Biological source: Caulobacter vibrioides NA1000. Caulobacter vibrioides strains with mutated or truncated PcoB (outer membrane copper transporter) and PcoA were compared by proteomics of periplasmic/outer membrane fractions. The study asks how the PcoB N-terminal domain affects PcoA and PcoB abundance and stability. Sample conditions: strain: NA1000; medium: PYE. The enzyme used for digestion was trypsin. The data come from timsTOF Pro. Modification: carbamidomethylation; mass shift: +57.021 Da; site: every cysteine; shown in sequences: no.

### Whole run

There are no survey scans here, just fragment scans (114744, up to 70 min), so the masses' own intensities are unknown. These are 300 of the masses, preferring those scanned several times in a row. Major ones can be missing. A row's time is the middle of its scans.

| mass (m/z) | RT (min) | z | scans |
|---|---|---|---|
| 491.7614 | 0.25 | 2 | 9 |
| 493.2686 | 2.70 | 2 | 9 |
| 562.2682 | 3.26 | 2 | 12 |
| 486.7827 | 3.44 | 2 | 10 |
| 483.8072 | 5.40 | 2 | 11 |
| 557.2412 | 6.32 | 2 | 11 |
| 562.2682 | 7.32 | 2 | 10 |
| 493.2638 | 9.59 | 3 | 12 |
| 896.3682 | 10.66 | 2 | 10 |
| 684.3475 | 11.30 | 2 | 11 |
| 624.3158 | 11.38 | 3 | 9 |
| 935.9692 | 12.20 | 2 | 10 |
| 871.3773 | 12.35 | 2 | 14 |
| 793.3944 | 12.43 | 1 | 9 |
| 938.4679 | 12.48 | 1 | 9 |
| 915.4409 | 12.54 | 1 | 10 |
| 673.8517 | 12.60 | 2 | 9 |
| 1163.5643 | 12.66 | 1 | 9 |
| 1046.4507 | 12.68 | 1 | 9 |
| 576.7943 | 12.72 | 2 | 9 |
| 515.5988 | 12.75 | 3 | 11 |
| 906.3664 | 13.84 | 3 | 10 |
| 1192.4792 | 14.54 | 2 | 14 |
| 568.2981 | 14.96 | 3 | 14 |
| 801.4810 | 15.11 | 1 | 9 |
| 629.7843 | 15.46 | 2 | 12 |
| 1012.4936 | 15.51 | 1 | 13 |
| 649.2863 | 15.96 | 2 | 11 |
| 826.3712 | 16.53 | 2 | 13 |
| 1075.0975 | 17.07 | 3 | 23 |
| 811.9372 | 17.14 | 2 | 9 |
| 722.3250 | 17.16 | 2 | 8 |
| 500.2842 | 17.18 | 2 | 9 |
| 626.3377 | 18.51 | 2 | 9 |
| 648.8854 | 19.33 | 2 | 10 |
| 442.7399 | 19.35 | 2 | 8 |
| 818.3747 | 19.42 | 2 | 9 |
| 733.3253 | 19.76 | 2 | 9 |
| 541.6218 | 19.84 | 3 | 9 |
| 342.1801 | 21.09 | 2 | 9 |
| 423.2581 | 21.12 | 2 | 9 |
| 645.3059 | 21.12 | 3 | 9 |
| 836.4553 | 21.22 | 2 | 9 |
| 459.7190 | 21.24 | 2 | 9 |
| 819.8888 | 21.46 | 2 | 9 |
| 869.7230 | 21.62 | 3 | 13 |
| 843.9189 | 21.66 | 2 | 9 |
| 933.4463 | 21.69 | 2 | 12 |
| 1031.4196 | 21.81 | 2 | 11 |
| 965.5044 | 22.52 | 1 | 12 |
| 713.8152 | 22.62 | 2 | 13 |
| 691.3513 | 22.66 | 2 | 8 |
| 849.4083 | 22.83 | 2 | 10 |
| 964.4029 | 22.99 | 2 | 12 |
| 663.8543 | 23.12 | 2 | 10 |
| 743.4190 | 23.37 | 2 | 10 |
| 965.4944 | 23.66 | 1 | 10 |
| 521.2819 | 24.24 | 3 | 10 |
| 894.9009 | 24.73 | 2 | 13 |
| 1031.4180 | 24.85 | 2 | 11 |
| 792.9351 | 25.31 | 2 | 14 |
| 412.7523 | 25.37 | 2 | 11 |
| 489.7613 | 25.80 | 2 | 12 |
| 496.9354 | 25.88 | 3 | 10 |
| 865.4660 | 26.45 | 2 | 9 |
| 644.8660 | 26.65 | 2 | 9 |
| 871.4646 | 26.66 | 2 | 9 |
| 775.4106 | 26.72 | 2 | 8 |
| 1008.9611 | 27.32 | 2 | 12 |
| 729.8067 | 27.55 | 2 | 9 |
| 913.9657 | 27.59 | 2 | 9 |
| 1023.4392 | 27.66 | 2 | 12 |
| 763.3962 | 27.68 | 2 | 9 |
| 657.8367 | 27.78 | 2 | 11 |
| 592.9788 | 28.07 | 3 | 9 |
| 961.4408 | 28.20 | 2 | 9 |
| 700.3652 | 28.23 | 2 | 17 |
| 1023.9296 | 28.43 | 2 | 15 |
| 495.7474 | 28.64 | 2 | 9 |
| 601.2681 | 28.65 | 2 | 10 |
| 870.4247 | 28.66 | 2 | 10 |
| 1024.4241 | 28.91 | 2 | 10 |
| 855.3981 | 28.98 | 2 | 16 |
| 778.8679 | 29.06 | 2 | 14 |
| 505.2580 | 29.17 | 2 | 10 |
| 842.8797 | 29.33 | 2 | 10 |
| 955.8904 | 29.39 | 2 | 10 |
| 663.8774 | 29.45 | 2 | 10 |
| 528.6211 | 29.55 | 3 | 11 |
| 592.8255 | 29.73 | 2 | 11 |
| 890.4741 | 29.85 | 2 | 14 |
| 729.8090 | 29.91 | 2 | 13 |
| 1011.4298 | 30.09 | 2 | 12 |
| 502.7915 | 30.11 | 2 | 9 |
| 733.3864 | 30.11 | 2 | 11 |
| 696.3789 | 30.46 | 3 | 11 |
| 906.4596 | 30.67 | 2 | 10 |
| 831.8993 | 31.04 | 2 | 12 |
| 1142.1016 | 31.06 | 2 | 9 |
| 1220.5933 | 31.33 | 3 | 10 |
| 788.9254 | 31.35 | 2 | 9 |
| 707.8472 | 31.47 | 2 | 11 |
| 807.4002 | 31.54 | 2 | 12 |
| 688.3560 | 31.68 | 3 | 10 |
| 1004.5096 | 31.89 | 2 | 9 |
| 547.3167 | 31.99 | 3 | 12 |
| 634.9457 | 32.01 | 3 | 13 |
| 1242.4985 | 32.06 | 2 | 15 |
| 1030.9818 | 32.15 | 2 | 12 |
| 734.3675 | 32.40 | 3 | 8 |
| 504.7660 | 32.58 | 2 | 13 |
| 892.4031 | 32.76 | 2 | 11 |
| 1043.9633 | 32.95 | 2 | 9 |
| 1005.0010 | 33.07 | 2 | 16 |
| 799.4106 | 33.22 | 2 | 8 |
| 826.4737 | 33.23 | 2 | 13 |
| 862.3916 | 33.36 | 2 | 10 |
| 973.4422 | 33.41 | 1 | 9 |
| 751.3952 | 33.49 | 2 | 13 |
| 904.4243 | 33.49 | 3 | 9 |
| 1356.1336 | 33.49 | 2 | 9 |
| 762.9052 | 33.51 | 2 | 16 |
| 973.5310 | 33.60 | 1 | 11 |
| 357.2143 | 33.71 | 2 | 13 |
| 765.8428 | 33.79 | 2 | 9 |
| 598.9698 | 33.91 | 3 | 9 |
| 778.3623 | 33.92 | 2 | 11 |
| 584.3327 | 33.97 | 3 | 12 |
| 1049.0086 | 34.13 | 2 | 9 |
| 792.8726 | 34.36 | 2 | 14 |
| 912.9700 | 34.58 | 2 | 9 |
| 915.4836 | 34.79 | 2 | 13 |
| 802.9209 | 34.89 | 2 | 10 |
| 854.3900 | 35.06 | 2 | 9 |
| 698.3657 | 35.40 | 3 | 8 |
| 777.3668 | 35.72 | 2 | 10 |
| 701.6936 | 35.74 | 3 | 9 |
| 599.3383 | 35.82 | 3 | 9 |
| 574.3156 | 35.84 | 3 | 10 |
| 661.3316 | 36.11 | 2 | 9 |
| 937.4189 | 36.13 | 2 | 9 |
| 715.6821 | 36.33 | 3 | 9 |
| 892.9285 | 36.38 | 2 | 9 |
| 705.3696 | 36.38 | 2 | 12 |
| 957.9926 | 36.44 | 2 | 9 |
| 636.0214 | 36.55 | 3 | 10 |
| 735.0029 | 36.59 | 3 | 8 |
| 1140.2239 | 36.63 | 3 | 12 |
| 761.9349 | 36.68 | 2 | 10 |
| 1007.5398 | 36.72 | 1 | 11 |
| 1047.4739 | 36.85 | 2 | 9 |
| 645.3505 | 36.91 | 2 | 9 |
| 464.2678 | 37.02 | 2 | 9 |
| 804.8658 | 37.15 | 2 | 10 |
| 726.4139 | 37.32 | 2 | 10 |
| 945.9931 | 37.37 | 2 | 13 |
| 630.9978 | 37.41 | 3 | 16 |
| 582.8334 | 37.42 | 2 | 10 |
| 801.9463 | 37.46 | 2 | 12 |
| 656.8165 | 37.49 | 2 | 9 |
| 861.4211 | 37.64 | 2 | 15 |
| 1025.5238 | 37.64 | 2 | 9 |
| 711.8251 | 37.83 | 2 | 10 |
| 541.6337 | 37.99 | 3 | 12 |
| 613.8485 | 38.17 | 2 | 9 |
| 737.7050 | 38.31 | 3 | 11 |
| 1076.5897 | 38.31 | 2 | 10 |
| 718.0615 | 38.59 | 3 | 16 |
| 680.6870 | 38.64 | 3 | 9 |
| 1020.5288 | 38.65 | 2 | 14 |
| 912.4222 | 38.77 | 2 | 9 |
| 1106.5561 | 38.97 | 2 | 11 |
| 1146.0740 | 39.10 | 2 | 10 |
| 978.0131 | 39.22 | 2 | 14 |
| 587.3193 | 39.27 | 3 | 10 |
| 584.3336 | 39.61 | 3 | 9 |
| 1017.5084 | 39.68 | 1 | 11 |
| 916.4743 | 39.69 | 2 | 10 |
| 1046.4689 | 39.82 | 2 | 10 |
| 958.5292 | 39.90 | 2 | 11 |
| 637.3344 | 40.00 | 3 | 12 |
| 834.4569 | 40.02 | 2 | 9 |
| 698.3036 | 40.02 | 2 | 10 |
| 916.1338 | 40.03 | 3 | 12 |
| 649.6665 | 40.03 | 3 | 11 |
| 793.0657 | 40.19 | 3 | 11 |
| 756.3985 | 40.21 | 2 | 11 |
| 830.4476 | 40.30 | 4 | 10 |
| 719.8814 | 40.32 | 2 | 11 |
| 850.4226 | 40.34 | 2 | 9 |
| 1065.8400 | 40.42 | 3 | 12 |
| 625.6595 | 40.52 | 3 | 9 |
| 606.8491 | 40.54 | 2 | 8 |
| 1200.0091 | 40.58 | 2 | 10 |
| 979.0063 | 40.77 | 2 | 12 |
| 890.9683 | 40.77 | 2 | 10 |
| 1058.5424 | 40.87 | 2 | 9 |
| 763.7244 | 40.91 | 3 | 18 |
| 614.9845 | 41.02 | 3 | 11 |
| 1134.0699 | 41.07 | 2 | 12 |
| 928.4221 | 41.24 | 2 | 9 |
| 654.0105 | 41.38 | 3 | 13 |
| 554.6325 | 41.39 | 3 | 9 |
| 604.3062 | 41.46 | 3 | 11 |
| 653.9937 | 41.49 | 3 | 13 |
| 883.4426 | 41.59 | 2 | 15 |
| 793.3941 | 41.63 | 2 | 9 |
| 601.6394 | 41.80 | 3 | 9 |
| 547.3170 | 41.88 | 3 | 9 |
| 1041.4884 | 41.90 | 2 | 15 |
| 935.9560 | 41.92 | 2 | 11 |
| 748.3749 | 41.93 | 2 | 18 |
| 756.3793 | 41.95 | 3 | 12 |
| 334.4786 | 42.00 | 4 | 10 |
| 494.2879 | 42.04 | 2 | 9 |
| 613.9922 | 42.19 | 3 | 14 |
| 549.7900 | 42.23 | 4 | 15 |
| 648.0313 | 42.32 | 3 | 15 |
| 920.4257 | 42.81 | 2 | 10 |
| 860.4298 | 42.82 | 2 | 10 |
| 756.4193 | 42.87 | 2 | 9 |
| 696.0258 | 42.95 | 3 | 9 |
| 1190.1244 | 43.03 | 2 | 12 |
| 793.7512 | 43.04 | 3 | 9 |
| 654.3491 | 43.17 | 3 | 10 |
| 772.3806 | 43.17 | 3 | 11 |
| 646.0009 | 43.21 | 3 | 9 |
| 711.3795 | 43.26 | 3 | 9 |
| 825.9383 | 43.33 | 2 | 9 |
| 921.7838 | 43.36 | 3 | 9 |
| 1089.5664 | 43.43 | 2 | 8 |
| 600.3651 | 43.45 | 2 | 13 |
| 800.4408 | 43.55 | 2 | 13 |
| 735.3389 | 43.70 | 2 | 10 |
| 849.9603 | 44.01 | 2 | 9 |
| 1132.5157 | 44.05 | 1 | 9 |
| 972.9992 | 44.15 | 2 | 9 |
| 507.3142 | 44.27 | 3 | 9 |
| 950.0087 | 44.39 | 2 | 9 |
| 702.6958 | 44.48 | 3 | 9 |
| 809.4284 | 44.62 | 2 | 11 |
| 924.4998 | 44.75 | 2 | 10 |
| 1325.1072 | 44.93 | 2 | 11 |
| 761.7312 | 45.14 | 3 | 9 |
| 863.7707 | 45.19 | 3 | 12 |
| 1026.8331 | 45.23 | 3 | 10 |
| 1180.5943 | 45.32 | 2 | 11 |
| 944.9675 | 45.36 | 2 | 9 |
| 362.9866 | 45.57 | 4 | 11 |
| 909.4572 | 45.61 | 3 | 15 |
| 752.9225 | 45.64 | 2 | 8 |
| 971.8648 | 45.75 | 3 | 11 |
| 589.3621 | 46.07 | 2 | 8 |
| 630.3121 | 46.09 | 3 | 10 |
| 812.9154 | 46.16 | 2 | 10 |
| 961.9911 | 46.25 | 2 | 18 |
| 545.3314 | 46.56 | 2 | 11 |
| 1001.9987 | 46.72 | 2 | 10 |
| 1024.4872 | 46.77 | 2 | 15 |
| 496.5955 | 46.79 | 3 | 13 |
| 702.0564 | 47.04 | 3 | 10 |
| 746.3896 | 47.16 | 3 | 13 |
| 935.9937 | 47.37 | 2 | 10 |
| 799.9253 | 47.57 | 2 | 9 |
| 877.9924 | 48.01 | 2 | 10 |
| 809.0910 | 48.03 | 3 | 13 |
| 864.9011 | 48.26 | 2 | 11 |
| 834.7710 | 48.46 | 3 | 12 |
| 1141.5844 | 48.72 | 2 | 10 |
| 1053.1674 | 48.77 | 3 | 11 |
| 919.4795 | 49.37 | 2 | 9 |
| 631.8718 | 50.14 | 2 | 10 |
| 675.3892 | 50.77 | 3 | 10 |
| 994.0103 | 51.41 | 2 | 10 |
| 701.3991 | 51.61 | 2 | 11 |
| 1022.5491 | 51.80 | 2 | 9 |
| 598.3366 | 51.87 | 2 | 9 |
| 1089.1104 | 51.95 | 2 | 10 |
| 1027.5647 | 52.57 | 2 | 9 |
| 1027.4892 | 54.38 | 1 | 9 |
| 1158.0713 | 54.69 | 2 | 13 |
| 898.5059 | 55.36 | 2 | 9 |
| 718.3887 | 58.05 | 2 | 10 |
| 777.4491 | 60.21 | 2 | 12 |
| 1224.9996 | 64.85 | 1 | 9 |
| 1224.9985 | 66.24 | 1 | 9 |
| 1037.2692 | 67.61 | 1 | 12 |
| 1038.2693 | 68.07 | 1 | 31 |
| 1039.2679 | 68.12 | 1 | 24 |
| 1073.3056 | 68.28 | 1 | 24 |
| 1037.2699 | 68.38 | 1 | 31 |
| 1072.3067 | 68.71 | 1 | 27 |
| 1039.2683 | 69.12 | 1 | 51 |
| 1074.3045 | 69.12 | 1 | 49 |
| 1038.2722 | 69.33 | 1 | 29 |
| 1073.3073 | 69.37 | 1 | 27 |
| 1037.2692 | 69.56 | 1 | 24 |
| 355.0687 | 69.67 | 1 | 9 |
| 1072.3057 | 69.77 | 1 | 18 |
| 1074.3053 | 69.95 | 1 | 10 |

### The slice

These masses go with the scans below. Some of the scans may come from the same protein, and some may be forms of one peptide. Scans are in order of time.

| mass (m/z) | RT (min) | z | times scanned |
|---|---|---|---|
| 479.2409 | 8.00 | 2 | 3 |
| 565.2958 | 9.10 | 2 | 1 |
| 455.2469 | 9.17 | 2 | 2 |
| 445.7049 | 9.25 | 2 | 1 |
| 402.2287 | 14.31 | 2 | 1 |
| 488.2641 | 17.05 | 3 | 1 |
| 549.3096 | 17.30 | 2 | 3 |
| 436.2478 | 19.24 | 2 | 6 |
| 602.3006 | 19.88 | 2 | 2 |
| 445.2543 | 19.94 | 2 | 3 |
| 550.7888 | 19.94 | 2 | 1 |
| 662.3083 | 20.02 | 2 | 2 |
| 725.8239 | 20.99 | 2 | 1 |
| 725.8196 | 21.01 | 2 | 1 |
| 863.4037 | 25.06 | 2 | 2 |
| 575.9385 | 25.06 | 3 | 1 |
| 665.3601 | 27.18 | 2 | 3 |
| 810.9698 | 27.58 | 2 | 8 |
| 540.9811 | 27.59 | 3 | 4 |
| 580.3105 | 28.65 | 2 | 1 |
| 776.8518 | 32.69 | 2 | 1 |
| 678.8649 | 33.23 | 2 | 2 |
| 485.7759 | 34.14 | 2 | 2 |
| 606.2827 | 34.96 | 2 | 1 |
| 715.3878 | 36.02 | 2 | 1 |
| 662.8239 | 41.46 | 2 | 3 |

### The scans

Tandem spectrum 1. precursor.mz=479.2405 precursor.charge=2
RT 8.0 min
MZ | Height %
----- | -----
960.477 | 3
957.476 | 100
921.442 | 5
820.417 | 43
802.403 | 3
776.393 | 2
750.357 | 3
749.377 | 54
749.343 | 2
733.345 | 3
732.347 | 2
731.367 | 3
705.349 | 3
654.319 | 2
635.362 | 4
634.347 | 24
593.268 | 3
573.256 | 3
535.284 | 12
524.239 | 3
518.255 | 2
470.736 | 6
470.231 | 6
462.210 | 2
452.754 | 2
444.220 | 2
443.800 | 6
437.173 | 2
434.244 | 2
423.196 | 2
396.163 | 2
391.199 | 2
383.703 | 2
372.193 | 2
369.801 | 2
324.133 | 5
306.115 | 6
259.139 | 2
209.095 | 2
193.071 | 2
Identified fragments: 434.244 = y4, 535.284 = y5 +T, 634.347 = y6 +V, 749.377 = y7 +D, 820.417 = y8 +A, 324.133 = b3 +HAD, 423.196 = b4 +V, 524.239 = b5 +T, 259.139 = y2-17, 518.255 = y5-17, 731.367 = y7-18, 732.347 = y7-17, 802.403 = y8-18, 306.115 = b3-18, 593.268 = b6-18, 470.231 = precursor-18^2, 470.736 = precursor-17^2, 957.476 = precursor
Proposed sequence: HADVTSATR
How sure: 0.99
Other possibilities: none found
Source protein: Indole-3-glycerol phosphate synthase (trpC, B8GWP9)

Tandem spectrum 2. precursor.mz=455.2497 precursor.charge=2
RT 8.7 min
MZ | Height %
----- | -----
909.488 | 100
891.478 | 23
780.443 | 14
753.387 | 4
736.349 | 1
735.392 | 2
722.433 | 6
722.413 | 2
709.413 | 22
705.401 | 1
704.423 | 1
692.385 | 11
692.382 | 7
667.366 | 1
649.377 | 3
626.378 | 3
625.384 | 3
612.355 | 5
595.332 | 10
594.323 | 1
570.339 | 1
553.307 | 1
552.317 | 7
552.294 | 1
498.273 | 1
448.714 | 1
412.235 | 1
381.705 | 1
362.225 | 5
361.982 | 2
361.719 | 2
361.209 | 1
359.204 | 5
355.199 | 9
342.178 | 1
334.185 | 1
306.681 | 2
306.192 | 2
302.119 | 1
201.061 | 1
Identified fragments: 359.204 = y3 +PSR, 612.355 = y5 +PR, 306.681 = y5^2, 709.413 = y6 +P, 780.443 = y7 +A, 735.392 = b7, 342.178 = y3-17, 498.273 = y4-17, 595.332 = y5-17, 692.385 = y6-17, 909.488 = precursor
Proposed sequence: EAPPRPSR
How sure: 0.99
Other possibilities: none found
Source protein: Polar flagellum positioning protein pflI (pflI, A0A0H3CB90)

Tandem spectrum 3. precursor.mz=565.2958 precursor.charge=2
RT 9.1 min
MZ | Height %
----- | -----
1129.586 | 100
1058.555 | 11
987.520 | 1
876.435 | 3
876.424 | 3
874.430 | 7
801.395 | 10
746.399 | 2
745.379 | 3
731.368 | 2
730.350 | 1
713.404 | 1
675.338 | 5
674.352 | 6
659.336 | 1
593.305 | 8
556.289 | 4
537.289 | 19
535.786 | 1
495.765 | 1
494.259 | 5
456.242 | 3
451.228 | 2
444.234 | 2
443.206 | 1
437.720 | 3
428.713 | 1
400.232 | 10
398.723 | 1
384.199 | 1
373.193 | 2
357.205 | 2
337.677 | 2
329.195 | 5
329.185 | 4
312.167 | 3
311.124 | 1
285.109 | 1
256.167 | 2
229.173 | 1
Identified fragments: 329.195 = y3 +PGR, 400.232 = y4 +A, 537.289 = y5 +H, 674.352 = y6 +H, 337.677 = y6^2, 745.379 = y7 +A, 373.193 = y7^2, 874.430 = y8 +E, 437.720 = y8^2, 987.520 = y9 +L, 494.259 = y9^2, 1058.555 = y10 +A, 256.167 = b3 +AAL, 456.242 = b5 +EA, 593.305 = b6 +H, 730.350 = b7 +H, 801.395 = b8 +A, 312.167 = y3-17, 428.713 = y8-18^2, 556.289 = precursor-18^2, 1129.586 = precursor, 451.228 = internal LEAH
Proposed sequence: AALEAHHAPGR
How sure: 0.99
Other possibilities: none found
Source protein: Indole-3-glycerol phosphate synthase (trpC, B8GWP9)

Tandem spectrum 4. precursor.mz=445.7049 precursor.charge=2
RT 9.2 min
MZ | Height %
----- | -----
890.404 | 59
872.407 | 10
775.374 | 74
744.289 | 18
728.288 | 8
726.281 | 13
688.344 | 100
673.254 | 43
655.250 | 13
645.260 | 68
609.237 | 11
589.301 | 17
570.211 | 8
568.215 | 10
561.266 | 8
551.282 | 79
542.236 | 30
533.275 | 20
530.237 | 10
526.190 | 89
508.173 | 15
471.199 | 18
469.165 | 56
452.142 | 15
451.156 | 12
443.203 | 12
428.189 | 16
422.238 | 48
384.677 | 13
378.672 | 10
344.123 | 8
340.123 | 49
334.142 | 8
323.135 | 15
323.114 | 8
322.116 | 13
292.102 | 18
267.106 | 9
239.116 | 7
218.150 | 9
Identified fragments: 218.150 = y2 +AK, 422.238 = y4 +GF, 551.282 = y5 +E, 688.344 = y6 +H, 775.374 = y7 +S, 340.123 = b3 +DSH, 469.165 = b4 +E, 526.190 = b5 +G, 673.254 = b6 +F, 744.289 = b7 +A, 533.275 = y5-18, 322.116 = b3-18, 451.156 = b4-18, 508.173 = b5-18, 655.250 = b6-18, 726.281 = b7-18, 645.260 = a6, 890.404 = precursor, 267.106 = internal HE, 334.142 = internal EGF, 471.199 = internal HEGF
Proposed sequence: DSHEGFAK
How sure: 0.99
Other possibilities: none found
Source protein: Polar flagellum positioning protein pflI (pflI, A0A0H3CB90)

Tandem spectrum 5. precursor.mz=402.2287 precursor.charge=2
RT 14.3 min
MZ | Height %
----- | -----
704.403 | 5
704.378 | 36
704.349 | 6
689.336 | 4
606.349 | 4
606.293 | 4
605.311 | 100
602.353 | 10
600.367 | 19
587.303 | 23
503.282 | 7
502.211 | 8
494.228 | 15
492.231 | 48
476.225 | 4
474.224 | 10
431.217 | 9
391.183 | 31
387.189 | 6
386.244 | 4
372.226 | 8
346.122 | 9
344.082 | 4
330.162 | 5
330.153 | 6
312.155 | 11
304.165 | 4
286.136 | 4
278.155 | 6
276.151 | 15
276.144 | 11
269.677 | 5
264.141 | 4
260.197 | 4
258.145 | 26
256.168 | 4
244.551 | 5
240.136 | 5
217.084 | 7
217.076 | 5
Identified fragments: 276.151 = y2 +EK, 391.183 = y3 +D, 492.231 = y4 +T, 605.311 = y5 +I, 704.378 = y6 +V, 258.145 = y2-18, 474.224 = y4-18, 587.303 = y5-18, 312.155 = internal ITD-18, 330.162 = internal ITD, 346.122 = internal TDE
Proposed sequence: VVITDEK
How sure: 0.99
Other possibilities: none found
Source protein: Fasciclin domain cell surface protein (CCNA_00419, A0A0H3C6U7)

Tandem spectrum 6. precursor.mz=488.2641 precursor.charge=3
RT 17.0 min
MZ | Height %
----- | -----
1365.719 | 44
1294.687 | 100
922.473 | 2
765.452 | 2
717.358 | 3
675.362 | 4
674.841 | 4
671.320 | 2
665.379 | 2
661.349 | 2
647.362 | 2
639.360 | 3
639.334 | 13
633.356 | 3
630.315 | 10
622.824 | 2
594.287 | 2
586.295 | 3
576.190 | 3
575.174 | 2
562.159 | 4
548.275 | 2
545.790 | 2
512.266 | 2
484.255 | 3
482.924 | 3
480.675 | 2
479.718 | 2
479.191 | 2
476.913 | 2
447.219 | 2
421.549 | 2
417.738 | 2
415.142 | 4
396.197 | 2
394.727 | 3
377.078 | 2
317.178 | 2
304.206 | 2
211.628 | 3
Identified fragments: 630.315 = y5, 717.358 = y6 +S, 1294.687 = y11, 1365.719 = y12 +A, 211.628 = b4^2, 633.356 = b6 +PN, 317.178 = b6^2, 545.790 = b10^2, 484.255 = y4-18, 512.266 = y9-18^2, 639.334 = y11-17^2, 674.841 = y12-17^2, 665.379 = internal PRPNLS
Proposed sequence: PAPRPNLSQETPR
How sure: 0.90
Other possibilities: none found
Source protein: Polar flagellum positioning protein pflI (pflI, A0A0H3CB90)

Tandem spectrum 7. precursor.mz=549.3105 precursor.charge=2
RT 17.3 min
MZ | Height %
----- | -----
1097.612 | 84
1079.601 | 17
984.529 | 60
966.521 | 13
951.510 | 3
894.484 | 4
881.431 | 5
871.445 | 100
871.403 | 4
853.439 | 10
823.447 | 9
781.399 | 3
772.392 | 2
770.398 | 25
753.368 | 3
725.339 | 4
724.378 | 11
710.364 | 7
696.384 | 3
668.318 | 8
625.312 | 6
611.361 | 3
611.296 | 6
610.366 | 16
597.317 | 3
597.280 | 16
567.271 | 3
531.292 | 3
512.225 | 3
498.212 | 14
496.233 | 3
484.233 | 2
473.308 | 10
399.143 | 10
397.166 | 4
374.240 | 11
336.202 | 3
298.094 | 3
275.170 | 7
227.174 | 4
Identified fragments: 275.170 = y3 +AGK, 374.240 = y4 +V, 473.308 = y5 +V, 610.366 = y6 +H, 770.398 = y7 +C, 871.445 = y8 +T, 984.529 = y9 +L, 227.174 = b2 +IL, 625.312 = b5 +TCH, 724.378 = b6 +V, 823.447 = b7 +V, 894.484 = b8 +A, 951.510 = b9 +G, 753.368 = y7-17, 853.439 = y8-18, 966.521 = y9-18, 597.317 = a5, 696.384 = a6, 1097.612 = precursor, 298.094 = internal CH, 336.202 = internal HVV, 397.166 = internal CHV, 399.143 = internal TCH, 496.233 = internal CHVV, 498.212 = internal TCHV, 512.225 = internal LTCH
Proposed sequence: ILTCHVVAGK
How sure: 0.99
Other possibilities: none found
Source protein: Fasciclin domain cell surface protein (CCNA_00419, A0A0H3C6U7)

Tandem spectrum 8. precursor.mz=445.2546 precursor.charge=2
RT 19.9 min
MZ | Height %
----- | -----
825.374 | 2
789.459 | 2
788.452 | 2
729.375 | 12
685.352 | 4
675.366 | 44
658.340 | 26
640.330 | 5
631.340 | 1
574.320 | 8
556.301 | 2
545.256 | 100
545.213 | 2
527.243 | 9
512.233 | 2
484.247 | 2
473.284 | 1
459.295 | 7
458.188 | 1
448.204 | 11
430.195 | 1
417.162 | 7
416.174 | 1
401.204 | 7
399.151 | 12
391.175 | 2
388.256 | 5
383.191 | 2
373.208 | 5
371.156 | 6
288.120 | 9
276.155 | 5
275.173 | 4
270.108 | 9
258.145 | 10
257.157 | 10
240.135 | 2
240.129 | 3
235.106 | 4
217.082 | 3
Identified fragments: 275.173 = y2 +QK, 388.256 = y3 +I, 459.295 = y4 +A, 574.320 = y5 +D, 675.366 = y6 +T, 788.452 = y7 +L, 258.145 = y2-17, 658.340 = y6-17, 484.247 = b5-18, 270.108 = internal TDA-18, 288.120 = internal TDA, 401.204 = internal LTDA
Proposed sequence: TLTDAIQK
How sure: 0.99
Other possibilities: none found
Source protein: Fasciclin domain cell surface protein (CCNA_00419, A0A0H3C6U7)

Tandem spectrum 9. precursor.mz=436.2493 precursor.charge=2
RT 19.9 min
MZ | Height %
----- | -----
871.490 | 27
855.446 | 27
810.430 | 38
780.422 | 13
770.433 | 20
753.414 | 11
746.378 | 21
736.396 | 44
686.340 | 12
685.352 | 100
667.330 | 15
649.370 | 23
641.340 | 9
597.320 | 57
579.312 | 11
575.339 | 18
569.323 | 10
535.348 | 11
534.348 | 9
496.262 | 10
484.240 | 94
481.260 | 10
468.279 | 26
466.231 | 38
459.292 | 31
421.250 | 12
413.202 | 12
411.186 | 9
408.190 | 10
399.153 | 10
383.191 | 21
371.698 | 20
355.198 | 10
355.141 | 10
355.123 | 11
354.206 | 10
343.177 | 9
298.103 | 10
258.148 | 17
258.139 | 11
Identified fragments: 459.292 = y4, 770.433 = y7 +LT(-18.01)D, 413.202 = b4, 484.240 = b5 +A, 597.320 = b6 +I, 258.148 = y2-17, 753.414 = y7-17, 466.231 = b5-18, 579.312 = b6-18, 871.490 = precursor, 383.191 = internal LT(-18.01)DA
Proposed sequence: TLT(-18.01)DAIQK
How sure: 0.45
Other possibilities: TLTD(-18.01)AIQK (confidence 0.35); T(-18.01)LTDAIQK (confidence 0.05); other (confidence 0.15)
The site of the modification is ambiguous.
Source protein: Fasciclin domain cell surface protein (CCNA_00419, A0A0H3C6U7)

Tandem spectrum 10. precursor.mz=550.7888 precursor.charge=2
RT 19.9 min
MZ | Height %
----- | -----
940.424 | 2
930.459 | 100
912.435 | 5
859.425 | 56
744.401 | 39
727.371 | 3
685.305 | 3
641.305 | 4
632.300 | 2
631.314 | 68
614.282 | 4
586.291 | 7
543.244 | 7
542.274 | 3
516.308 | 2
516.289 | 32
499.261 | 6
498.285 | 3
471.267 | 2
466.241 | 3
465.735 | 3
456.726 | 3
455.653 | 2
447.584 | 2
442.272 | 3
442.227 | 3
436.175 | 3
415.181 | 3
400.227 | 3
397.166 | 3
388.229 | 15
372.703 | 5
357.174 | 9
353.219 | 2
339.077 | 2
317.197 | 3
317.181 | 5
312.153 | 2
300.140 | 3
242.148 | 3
Identified fragments: 317.197 = y3 +AAR, 388.229 = y4 +A, 516.289 = y5 +Q, 631.314 = y6 +D, 744.401 = y7 +L, 372.703 = y7^2, 859.425 = y8 +D, 930.459 = y9 +A, 465.735 = y9^2, 242.148 = b3 +AVA, 357.174 = b4 +D, 499.261 = y5-17, 614.282 = y6-17, 727.371 = y7-17, 456.726 = y9-18^2, 542.274 = precursor-17^2, 415.181 = internal ADLD
Proposed sequence: AVADLDQAAAR
How sure: 0.99
Other possibilities: none found
Source protein: Polar flagellum positioning protein pflI (pflI, A0A0H3CB90)

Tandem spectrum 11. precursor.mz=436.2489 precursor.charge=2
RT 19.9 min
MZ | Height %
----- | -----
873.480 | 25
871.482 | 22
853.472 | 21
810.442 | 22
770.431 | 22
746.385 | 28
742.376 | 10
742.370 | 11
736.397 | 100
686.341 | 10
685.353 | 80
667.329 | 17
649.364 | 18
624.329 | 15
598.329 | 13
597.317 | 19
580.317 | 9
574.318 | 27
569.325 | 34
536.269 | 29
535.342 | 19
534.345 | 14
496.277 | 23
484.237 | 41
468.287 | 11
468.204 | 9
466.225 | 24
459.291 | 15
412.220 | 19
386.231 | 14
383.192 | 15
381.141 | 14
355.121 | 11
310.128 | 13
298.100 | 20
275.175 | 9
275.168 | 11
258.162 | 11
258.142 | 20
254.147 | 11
Relative to scan 8, this peptide measures about 18.01 Da lighter. Recurring here: scan 8's y2, y4 and y5. Shifted by that mass: that scan's y7 to 770.431.
Identified fragments: 275.175 = y2 +QK, 459.291 = y4 +AI, 574.318 = y5 +D, 770.431 = y7 +LT(-18.01), 484.237 = b5, 597.317 = b6 +I, 258.142 = y2-17, 466.225 = b5-18, 569.325 = a6, 871.482 = precursor, 383.192 = internal LT(-18.01)DA
Proposed sequence: TLT(-18.01)DAIQK
How sure: 0.65
Other possibilities: T(-18.01)LTDAIQK (confidence 0.20); other (confidence 0.15)
The site of the modification is ambiguous.
Source protein: Fasciclin domain cell surface protein (CCNA_00419, A0A0H3C6U7)

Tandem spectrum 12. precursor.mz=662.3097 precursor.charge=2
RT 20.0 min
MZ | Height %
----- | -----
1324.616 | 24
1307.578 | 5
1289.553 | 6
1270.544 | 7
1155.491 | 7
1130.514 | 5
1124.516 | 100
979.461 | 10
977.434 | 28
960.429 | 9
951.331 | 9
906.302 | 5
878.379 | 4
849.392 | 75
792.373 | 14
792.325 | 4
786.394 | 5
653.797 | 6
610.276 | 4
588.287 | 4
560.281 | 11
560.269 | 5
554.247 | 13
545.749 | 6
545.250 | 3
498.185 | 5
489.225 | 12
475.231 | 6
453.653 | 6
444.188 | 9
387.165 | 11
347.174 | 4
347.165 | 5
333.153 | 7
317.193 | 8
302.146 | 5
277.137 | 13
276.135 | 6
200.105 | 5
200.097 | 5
Identified fragments: 317.193 = y3 +AAR, 560.281 = y5 +NE, 792.373 = y7 +MT, 849.392 = y8 +G, 977.434 = y9 +Q, 489.225 = y9^2, 1124.516 = y10 +F, 200.105 = b2 +AQ, 347.174 = b3 +F, 475.231 = b4 +Q, 878.379 = b8, 960.429 = y9-17, 554.247 = y10-17^2, 653.797 = precursor-17^2, 276.135 = internal QF
Proposed sequence: AQFQGMTNEAAR
How sure: 0.99
Other possibilities: none found
Source protein: D-alanyl-D-alanine serine-type carboxypeptidase CrbA (crbA, A0A0H3C8K5)

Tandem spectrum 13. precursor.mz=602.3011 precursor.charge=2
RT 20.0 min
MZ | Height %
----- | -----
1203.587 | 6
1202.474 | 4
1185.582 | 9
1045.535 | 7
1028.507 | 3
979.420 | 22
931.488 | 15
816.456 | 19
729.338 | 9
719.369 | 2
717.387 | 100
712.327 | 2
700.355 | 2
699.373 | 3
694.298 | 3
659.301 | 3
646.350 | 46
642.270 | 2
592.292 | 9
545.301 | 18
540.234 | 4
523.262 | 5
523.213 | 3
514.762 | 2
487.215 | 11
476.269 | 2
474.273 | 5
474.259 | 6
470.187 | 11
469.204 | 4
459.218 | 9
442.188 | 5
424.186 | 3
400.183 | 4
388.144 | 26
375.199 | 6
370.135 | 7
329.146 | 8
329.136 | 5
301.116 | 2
Identified fragments: 375.199 = y3 +AER, 474.273 = y4 +V, 545.301 = y5 +A, 646.350 = y6 +T, 717.387 = y7 +A, 816.456 = y8 +V, 931.488 = y9 +D, 1045.535 = y10 +N, 523.262 = y10^2, 388.144 = b4, 487.215 = b5 +V, 659.301 = b7 +AT, 699.373 = y7-18, 700.355 = y7-17, 1028.507 = y10-17, 514.762 = y10-17^2, 370.135 = b4-18, 469.204 = b5-18, 470.187 = b5-17, 540.234 = b6-18, 642.270 = b7-17, 712.327 = b8-18, 459.218 = a5, 1203.587 = precursor, 301.116 = internal AND, 329.146 = internal NDV, 400.183 = internal ANDV
Proposed sequence: SANDVATAVAER
How sure: 0.99
Other possibilities: none found
Source protein: D-alanyl-D-alanine serine-type carboxypeptidase CrbA (crbA, A0A0H3C8K5)

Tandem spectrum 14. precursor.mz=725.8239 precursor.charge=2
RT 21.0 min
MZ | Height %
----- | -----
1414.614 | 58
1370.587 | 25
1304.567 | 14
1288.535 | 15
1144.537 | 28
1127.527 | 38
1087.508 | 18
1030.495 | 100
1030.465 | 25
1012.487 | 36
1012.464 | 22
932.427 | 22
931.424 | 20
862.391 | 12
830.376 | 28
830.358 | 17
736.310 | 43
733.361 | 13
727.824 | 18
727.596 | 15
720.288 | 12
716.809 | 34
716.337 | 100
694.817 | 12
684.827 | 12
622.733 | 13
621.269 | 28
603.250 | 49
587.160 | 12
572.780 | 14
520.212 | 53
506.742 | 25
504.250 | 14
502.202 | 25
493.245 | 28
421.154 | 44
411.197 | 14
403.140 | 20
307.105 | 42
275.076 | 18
Identified fragments: 307.105 = y2 +CQ, 421.154 = y4 +GG, 520.212 = y5 +V, 621.269 = y6 +T, 502.202 = b5, 603.250 = b6 +T, 716.337 = b7 +I, 830.376 = b8 +N, 931.424 = b9 +T, 1030.495 = b10 +V, 1087.508 = b11 +G, 1144.537 = b12 +G, 572.780 = b12^2, 1304.567 = b13 +C, 403.140 = y4-18, 932.427 = y9-17, 1012.487 = b10-18, 506.742 = b10-18^2, 1127.527 = b12-17, 716.809 = precursor-18^2
Proposed sequence: HGGSYTINTVGGCQ
How sure: 0.99
Other possibilities: none found
Source protein: Fasciclin domain cell surface protein (CCNA_00419, A0A0H3C6U7)

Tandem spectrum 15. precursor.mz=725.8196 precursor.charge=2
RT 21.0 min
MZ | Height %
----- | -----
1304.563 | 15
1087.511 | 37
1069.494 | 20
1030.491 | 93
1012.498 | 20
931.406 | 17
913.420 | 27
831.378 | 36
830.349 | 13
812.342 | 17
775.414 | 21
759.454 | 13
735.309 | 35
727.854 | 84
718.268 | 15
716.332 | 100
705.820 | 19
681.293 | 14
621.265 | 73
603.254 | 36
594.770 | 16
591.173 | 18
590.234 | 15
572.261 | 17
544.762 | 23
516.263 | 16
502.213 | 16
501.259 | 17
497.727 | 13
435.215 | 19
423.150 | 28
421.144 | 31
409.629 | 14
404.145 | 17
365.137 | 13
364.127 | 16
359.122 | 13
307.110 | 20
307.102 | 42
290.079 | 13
Same precursor as scan 14 and at about the same time. Shared peaks include that scan's b6, b7, b10, b11, b13, y2, y4 and y6.
Identified fragments: 307.110 = y2 +CQ, 364.127 = y3 +G, 421.144 = y4 +G, 621.265 = y6 +TV, 735.309 = y7 +N, 603.254 = b6, 716.332 = b7 +I, 1030.491 = b10 +NTV, 1087.511 = b11 +G, 1304.563 = b13 +GC, 290.079 = y2-17, 913.420 = b9-18, 1069.494 = b11-18
Proposed sequence: HGGSYTINTVGGCQ
How sure: 0.99
Other possibilities: none found
Source protein: Fasciclin domain cell surface protein (CCNA_00419, A0A0H3C6U7)

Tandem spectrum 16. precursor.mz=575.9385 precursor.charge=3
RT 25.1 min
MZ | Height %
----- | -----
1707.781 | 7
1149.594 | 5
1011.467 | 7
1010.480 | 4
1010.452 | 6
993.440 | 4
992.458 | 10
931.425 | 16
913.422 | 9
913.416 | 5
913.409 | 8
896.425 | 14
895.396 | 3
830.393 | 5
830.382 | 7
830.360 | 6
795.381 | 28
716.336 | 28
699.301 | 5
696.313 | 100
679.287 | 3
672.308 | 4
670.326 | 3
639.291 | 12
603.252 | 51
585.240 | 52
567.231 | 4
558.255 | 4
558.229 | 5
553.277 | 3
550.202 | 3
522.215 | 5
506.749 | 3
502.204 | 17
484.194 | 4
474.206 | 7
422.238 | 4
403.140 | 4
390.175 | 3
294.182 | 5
Compared with scan 14, this peptide measures about 275.16 Da heavier. Recurring here: that scan's b5, b6, b7, b8 and b9. Moved by the same mass: scan 14's y4 to 696.313 (y6 here), y5 to 795.381 (y7 here), y6 to 896.425 (y8 here).
Identified fragments: 294.182 = y2 +FK, 422.238 = y3 +Q, 639.291 = y5 +GC, 696.313 = y6 +G, 795.381 = y7 +V, 896.425 = y8 +T, 1010.480 = y9 +N, 502.204 = b5, 603.252 = b6 +T, 716.336 = b7 +I, 830.382 = b8 +N, 931.425 = b9 +T, 679.287 = y6-17, 992.458 = y9-18, 993.440 = y9-17, 553.277 = y10-18^2, 484.194 = b5-18, 585.240 = b6-18, 913.416 = b9-18, 506.749 = b10-18^2, 474.206 = a5, 403.140 = internal GGCQ
Proposed sequence: HGGSYTINTVGGCQFK
How sure: 0.99
Other possibilities: none found
Source protein: Fasciclin domain cell surface protein (CCNA_00419, A0A0H3C6U7)

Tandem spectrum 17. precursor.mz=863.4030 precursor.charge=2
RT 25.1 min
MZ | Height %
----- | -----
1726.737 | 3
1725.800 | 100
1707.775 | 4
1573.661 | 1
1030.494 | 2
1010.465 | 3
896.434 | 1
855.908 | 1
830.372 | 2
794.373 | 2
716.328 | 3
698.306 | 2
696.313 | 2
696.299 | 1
The same neutral mass as scan 16, in a different charge state and at about the same time. Recurring here: that scan's b7, b8, y6, y8 and y9.
Identified fragments: 696.313 = y6, 896.434 = y8 +TV, 1010.465 = y9 +N, 716.328 = b7, 830.372 = b8 +N, 1030.494 = b10 +TV, 1725.800 = precursor
Proposed sequence: HGGSYTINTVGGCQFK
How sure: 0.60
Other possibilities: other (confidence 0.40)
Source protein: Fasciclin domain cell surface protein (CCNA_00419, A0A0H3C6U7), if the peptide is right

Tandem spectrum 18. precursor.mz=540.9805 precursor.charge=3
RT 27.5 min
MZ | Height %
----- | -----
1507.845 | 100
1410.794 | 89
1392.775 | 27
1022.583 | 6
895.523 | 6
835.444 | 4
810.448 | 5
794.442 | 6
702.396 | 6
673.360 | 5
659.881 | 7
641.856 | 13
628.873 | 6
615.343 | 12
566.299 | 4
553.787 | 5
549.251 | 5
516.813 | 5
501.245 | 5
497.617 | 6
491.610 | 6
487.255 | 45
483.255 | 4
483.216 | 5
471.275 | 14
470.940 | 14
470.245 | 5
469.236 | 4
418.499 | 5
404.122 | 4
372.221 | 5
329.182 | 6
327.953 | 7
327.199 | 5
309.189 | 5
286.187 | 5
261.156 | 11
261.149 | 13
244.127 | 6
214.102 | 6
Identified fragments: 261.156 = y2 +NK, 487.255 = y4 +PE, 244.127 = y4^2, 615.343 = y5 +K, 628.873 = y11^2, 1410.794 = y13 +PG, 470.940 = y13^3, 1507.845 = y14 +P, 794.442 = b8, 469.236 = y4-18, 1392.775 = y13-18, 329.182 = internal TVQ, 483.255 = internal PGTVQ, 471.275 = y13^3 M+1
Proposed sequence: LPPGTVQTLVKPENK
How sure: 0.99
Other possibilities: none found
Source protein: Fasciclin domain cell surface protein (CCNA_00419, A0A0H3C6U7)

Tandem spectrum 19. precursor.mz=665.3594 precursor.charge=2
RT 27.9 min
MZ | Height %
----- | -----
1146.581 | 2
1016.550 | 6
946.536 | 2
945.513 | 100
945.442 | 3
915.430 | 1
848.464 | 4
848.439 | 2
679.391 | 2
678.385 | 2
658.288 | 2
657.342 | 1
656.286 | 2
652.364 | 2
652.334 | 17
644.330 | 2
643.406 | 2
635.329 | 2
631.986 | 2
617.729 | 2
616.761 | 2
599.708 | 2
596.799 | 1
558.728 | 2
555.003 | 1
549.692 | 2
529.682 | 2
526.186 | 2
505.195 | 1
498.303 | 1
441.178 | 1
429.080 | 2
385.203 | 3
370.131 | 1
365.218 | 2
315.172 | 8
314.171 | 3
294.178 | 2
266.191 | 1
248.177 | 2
Identified fragments: 652.334 = y6, 848.464 = y8 +PV, 945.513 = y9 +P, 1016.550 = y10 +A, 314.171 = b3 +AIE, 385.203 = b4 +A, 678.385 = b7 +PPV, 365.218 = internal APPV
Proposed sequence: AIEAPPVPPPGER
How sure: 0.90
Other possibilities: none found
Source protein: Polar flagellum positioning protein pflI (pflI, A0A0H3CB90)

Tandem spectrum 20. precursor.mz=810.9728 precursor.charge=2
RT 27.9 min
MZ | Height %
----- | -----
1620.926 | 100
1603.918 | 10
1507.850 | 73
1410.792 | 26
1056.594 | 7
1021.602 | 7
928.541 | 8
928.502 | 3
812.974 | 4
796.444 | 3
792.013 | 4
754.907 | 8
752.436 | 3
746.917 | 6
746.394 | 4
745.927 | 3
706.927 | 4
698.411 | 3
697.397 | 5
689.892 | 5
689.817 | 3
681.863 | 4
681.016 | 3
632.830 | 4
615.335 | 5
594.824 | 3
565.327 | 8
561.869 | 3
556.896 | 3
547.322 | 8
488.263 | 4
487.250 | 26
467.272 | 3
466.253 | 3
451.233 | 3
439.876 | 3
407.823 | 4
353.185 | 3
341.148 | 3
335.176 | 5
The same neutral mass as scan 18, at another charge and at about the same time. Recurring here: that scan's y4, y5, y13 and y14.
Identified fragments: 487.250 = y4, 615.335 = y5 +K, 928.541 = y8 +TLV, 1056.594 = y9 +Q, 1410.792 = y13, 1507.850 = y14 +P, 565.327 = b6, 697.397 = y6-17, 745.927 = y14-17^2, 547.322 = b6-18, 1620.926 = precursor
Proposed sequence: LPPGTVQTLVKPENK
How sure: 0.90
Other possibilities: none found
Source protein: Fasciclin domain cell surface protein (CCNA_00419, A0A0H3C6U7)

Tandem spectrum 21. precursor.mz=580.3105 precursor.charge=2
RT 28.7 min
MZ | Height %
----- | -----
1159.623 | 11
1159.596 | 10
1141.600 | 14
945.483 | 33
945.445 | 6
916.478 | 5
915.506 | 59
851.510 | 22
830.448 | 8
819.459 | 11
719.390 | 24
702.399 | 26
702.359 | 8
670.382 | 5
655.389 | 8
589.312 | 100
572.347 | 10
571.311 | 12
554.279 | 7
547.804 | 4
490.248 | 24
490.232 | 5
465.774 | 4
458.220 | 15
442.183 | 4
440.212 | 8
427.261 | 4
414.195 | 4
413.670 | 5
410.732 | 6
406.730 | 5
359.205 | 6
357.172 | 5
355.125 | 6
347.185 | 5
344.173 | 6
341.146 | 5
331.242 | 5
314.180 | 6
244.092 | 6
Identified fragments: 359.205 = y3 +SPR, 490.248 = y4 +M, 589.312 = y5 +V, 702.399 = y6 +I, 830.448 = y7 +Q, 945.483 = y8 +D, 458.220 = b4, 571.311 = b5 +I, 670.382 = b6 +V, 406.730 = y7-18^2, 440.212 = b4-18, 554.279 = b5-17, 1159.623 = precursor, 244.092 = internal DQ
Proposed sequence: LTDQIVMSPR
How sure: 0.99
Other possibilities: none found
Source protein: D-alanyl-D-alanine serine-type carboxypeptidase CrbA (crbA, A0A0H3C8K5)

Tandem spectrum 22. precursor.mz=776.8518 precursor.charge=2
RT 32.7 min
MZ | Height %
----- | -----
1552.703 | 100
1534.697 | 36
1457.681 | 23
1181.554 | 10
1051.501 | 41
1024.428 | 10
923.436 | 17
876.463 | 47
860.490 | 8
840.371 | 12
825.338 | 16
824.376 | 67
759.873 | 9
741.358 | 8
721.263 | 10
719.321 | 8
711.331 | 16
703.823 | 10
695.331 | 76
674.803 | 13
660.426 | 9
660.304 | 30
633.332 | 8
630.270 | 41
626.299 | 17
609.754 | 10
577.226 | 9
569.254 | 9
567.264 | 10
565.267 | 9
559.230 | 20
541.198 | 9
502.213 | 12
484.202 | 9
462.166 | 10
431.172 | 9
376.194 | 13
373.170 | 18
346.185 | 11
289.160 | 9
Identified fragments: 567.264 = y5, 695.331 = y7 +GA, 824.376 = y8 +E, 923.436 = y9 +V, 1051.501 = y11 +GA, 626.299 = y13^2 +AE, 373.170 = b4, 502.213 = b5 +E, 559.230 = b6 +G, 630.270 = b7 +A, 674.803 = y14-18^2, 484.202 = b5-18, 711.331 = b8-18, 840.371 = b9-18, 1552.703 = precursor
Proposed sequence: VSDAEGAVEGAGGMFR
How sure: 0.99
Other possibilities: none found
Source protein: D-alanyl-D-alanine serine-type carboxypeptidase CrbA (crbA, A0A0H3C8K5)

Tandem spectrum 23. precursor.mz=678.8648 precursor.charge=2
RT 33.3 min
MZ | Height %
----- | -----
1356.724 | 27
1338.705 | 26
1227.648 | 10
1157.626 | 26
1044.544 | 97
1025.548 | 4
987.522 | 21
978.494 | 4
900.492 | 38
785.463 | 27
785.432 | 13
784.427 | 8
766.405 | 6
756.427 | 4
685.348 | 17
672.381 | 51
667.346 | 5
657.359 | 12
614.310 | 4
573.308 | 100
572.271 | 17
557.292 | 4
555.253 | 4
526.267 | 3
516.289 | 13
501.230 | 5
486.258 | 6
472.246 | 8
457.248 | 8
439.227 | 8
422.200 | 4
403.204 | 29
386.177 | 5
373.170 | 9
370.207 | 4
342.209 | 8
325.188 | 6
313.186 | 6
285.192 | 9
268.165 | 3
Identified fragments: 403.204 = y3 +NNR, 516.289 = y4 +I, 573.308 = y5 +G, 672.381 = y6 +V, 785.463 = y7 +L, 900.492 = y8 +D, 987.522 = y9 +S, 1044.544 = y10 +G, 1157.626 = y11 +L, 313.186 = b4, 370.207 = b5 +G, 457.248 = b6 +S, 572.271 = b7 +D, 685.348 = b8 +L, 784.427 = b9 +V, 386.177 = y3-17, 439.227 = b6-18, 667.346 = b8-18, 766.405 = b9-18, 285.192 = a4, 657.359 = a8, 756.427 = a9, 1356.724 = precursor, 373.170 = internal LGSD
Proposed sequence: AGALGSDLVGINNR
How sure: 0.99
Other possibilities: none found
Source protein: Indole-3-glycerol phosphate synthase (trpC, B8GWP9)

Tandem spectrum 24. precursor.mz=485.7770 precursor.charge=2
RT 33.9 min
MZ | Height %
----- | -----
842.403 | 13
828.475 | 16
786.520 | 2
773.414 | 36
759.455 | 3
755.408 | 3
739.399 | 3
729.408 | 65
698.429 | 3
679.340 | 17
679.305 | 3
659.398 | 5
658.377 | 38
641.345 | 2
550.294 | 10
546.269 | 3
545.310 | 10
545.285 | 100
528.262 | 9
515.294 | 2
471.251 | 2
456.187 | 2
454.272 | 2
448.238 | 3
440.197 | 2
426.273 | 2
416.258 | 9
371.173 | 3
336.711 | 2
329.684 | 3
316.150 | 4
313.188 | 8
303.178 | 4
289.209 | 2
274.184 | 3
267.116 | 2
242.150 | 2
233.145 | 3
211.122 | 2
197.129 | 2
Identified fragments: 448.238 = y3 +CIR, 545.285 = y4 +P, 658.377 = y5 +L, 329.684 = y5^2, 729.408 = y6 +A, 828.475 = y7 +V, 242.150 = b3 +AAV, 313.188 = b4 +A, 426.273 = b5 +L, 528.262 = y4-17, 641.345 = y5-17, 371.173 = internal LPC
Proposed sequence: AAVALPCIR
How sure: 0.99
Other possibilities: none found
Source protein: Indole-3-glycerol phosphate synthase (trpC, B8GWP9)

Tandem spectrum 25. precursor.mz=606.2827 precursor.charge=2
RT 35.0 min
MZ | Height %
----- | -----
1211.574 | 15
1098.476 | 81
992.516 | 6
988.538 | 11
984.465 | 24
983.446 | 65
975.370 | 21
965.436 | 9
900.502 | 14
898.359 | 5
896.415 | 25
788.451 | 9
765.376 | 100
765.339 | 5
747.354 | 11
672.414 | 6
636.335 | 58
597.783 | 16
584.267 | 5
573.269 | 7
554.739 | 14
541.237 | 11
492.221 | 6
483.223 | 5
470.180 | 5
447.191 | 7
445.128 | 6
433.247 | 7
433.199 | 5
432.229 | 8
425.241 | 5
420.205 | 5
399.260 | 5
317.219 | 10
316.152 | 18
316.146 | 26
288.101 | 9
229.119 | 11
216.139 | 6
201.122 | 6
Identified fragments: 317.219 = y3 +GLK, 636.335 = y6 +GFD, 765.376 = y7 +E, 896.415 = y8 +M, 983.446 = y9 +S, 1098.476 = y10 +D, 229.119 = b2 +LD, 316.152 = b3 +S, 447.191 = b4 +M, 965.436 = y9-18, 483.223 = y9-18^2, 201.122 = a2
Proposed sequence: LDSMEGFDGLK
How sure: 0.99
Other possibilities: none found
Source protein: D-alanyl-D-alanine serine-type carboxypeptidase CrbA (crbA, A0A0H3C8K5)

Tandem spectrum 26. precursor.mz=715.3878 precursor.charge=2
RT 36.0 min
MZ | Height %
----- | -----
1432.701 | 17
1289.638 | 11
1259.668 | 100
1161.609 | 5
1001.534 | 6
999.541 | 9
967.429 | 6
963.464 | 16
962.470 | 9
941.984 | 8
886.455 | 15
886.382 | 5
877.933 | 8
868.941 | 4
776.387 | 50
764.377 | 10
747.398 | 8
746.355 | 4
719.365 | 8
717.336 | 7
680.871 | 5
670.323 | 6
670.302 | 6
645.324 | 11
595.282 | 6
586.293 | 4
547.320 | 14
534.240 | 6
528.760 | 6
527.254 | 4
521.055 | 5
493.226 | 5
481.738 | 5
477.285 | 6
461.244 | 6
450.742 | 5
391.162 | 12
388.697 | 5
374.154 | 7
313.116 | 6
Identified fragments: 645.324 = y6, 886.455 = y8 +QL, 999.541 = y9 +L, 1259.668 = y11 +PY
Proposed sequence: AVPYLQLNASEPK
How sure: 0.65
Other possibilities: other (confidence 0.35)
Source protein: D-alanyl-D-alanine serine-type carboxypeptidase CrbA (crbA, A0A0H3C8K5), if the peptide is right

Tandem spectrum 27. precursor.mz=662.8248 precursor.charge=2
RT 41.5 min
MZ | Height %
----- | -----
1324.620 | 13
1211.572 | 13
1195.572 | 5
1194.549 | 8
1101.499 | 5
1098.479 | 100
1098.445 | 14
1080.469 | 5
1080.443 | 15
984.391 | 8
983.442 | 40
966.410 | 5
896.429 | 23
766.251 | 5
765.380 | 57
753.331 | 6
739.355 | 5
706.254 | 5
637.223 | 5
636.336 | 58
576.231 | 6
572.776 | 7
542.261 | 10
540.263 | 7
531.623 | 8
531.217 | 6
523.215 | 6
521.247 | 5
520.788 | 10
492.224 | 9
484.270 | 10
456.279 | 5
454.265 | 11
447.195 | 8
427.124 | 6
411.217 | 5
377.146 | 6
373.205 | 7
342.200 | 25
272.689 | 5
Relative to scan 25, the neutral mass is about 113.08 Da heavier. Shared peaks include that scan's y6, y7, y8, y9 and y10. Moved by the same mass: that scan's b2 to 342.200 (b3 here).
Identified fragments: 636.336 = y6, 765.380 = y7 +E, 896.429 = y8 +M, 983.442 = y9 +S, 492.224 = y9^2, 1098.479 = y10 +D, 1211.572 = y11 +L, 342.200 = b3 +LLD, 966.410 = y9-17, 1080.469 = y10-18, 1194.549 = y11-17, 411.217 = b4-18, 542.261 = b5-18, 377.146 = internal GFDG
Proposed sequence: LLDSMEGFDGLK
How sure: 0.99
Other possibilities: none found
Source protein: D-alanyl-D-alanine serine-type carboxypeptidase CrbA (crbA, A0A0H3C8K5)

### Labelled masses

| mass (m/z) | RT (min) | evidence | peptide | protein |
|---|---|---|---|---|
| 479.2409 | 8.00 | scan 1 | HADVTSATR | trpC |
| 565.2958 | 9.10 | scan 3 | AALEAHHAPGR | trpC |
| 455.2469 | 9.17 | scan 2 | EAPPRPSR | pflI |
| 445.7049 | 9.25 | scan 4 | DSHEGFAK | pflI |
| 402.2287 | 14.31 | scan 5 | VVITDEK | Fasciclin domain cell surface protein (A0A0H3C6U7) |
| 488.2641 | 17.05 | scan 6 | PAPRPNLSQETPR | pflI |
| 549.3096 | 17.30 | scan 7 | ILTCHVVAGK | Fasciclin domain cell surface protein (A0A0H3C6U7) |
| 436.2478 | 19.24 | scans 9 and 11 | TLT(-18.01)DAIQK (site uncertain) | Fasciclin domain cell surface protein (A0A0H3C6U7) |
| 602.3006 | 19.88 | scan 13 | SANDVATAVAER | crbA |
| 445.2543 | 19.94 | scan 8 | TLTDAIQK | Fasciclin domain cell surface protein (A0A0H3C6U7) |
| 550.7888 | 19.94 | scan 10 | AVADLDQAAAR | pflI |
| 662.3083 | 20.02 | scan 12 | AQFQGMTNEAAR | crbA |
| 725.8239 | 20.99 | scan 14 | HGGSYTINTVGGCQ | Fasciclin domain cell surface protein (A0A0H3C6U7) |
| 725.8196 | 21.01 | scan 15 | HGGSYTINTVGGCQ | Fasciclin domain cell surface protein (A0A0H3C6U7) |
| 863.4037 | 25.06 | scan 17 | HGGSYTINTVGGCQFK (uncertain) | Fasciclin domain cell surface protein (A0A0H3C6U7), if the peptide is right |
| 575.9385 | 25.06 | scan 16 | HGGSYTINTVGGCQFK | Fasciclin domain cell surface protein (A0A0H3C6U7) |
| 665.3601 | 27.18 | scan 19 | AIEAPPVPPPGER | pflI |
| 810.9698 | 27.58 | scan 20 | LPPGTVQTLVKPENK | Fasciclin domain cell surface protein (A0A0H3C6U7) |
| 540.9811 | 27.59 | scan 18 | LPPGTVQTLVKPENK | Fasciclin domain cell surface protein (A0A0H3C6U7) |
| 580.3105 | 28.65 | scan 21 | LTDQIVMSPR | crbA |
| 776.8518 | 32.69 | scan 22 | VSDAEGAVEGAGGMFR | crbA |
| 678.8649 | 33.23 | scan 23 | AGALGSDLVGINNR | trpC |
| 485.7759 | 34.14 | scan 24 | AAVALPCIR | trpC |
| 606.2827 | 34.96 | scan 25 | LDSMEGFDGLK | crbA |
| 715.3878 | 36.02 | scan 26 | AVPYLQLNASEPK (uncertain) | crbA, if the peptide is right |
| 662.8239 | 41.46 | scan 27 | LLDSMEGFDGLK | crbA |

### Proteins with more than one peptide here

- Scans 1, 3, 23 and 24: 4 peptides of Indole-3-glycerol phosphate synthase (trpC, B8GWP9). These scans cover residues 43-53, 112-120, 180-193 and 250-258 of its 262 residues.
- Scans 2, 4, 6, 10 and 19: 5 peptides of Polar flagellum positioning protein pflI (pflI, A0A0H3CB90). These scans cover residues 35-53, 105-125 and 154-166 of its 194 residues.
- Scans 5, 7, 8, 9, 11, 14, 15, 16, 18 and 20: 6 peptides of Fasciclin domain cell surface protein (CCNA_00419, A0A0H3C6U7). These scans cover residues 79-93, 99-108, 113-136 and 144-150 of its 178 residues. Scan 17 may belong here too.
- Scans 12, 13, 21, 22, 25 and 27: 6 peptides of D-alanyl-D-alanine serine-type carboxypeptidase CrbA (crbA, A0A0H3C8K5). These scans cover residues 110-119, 149-160, 240-251 and 406-433 of its 451 residues. Scan 26 may belong here too.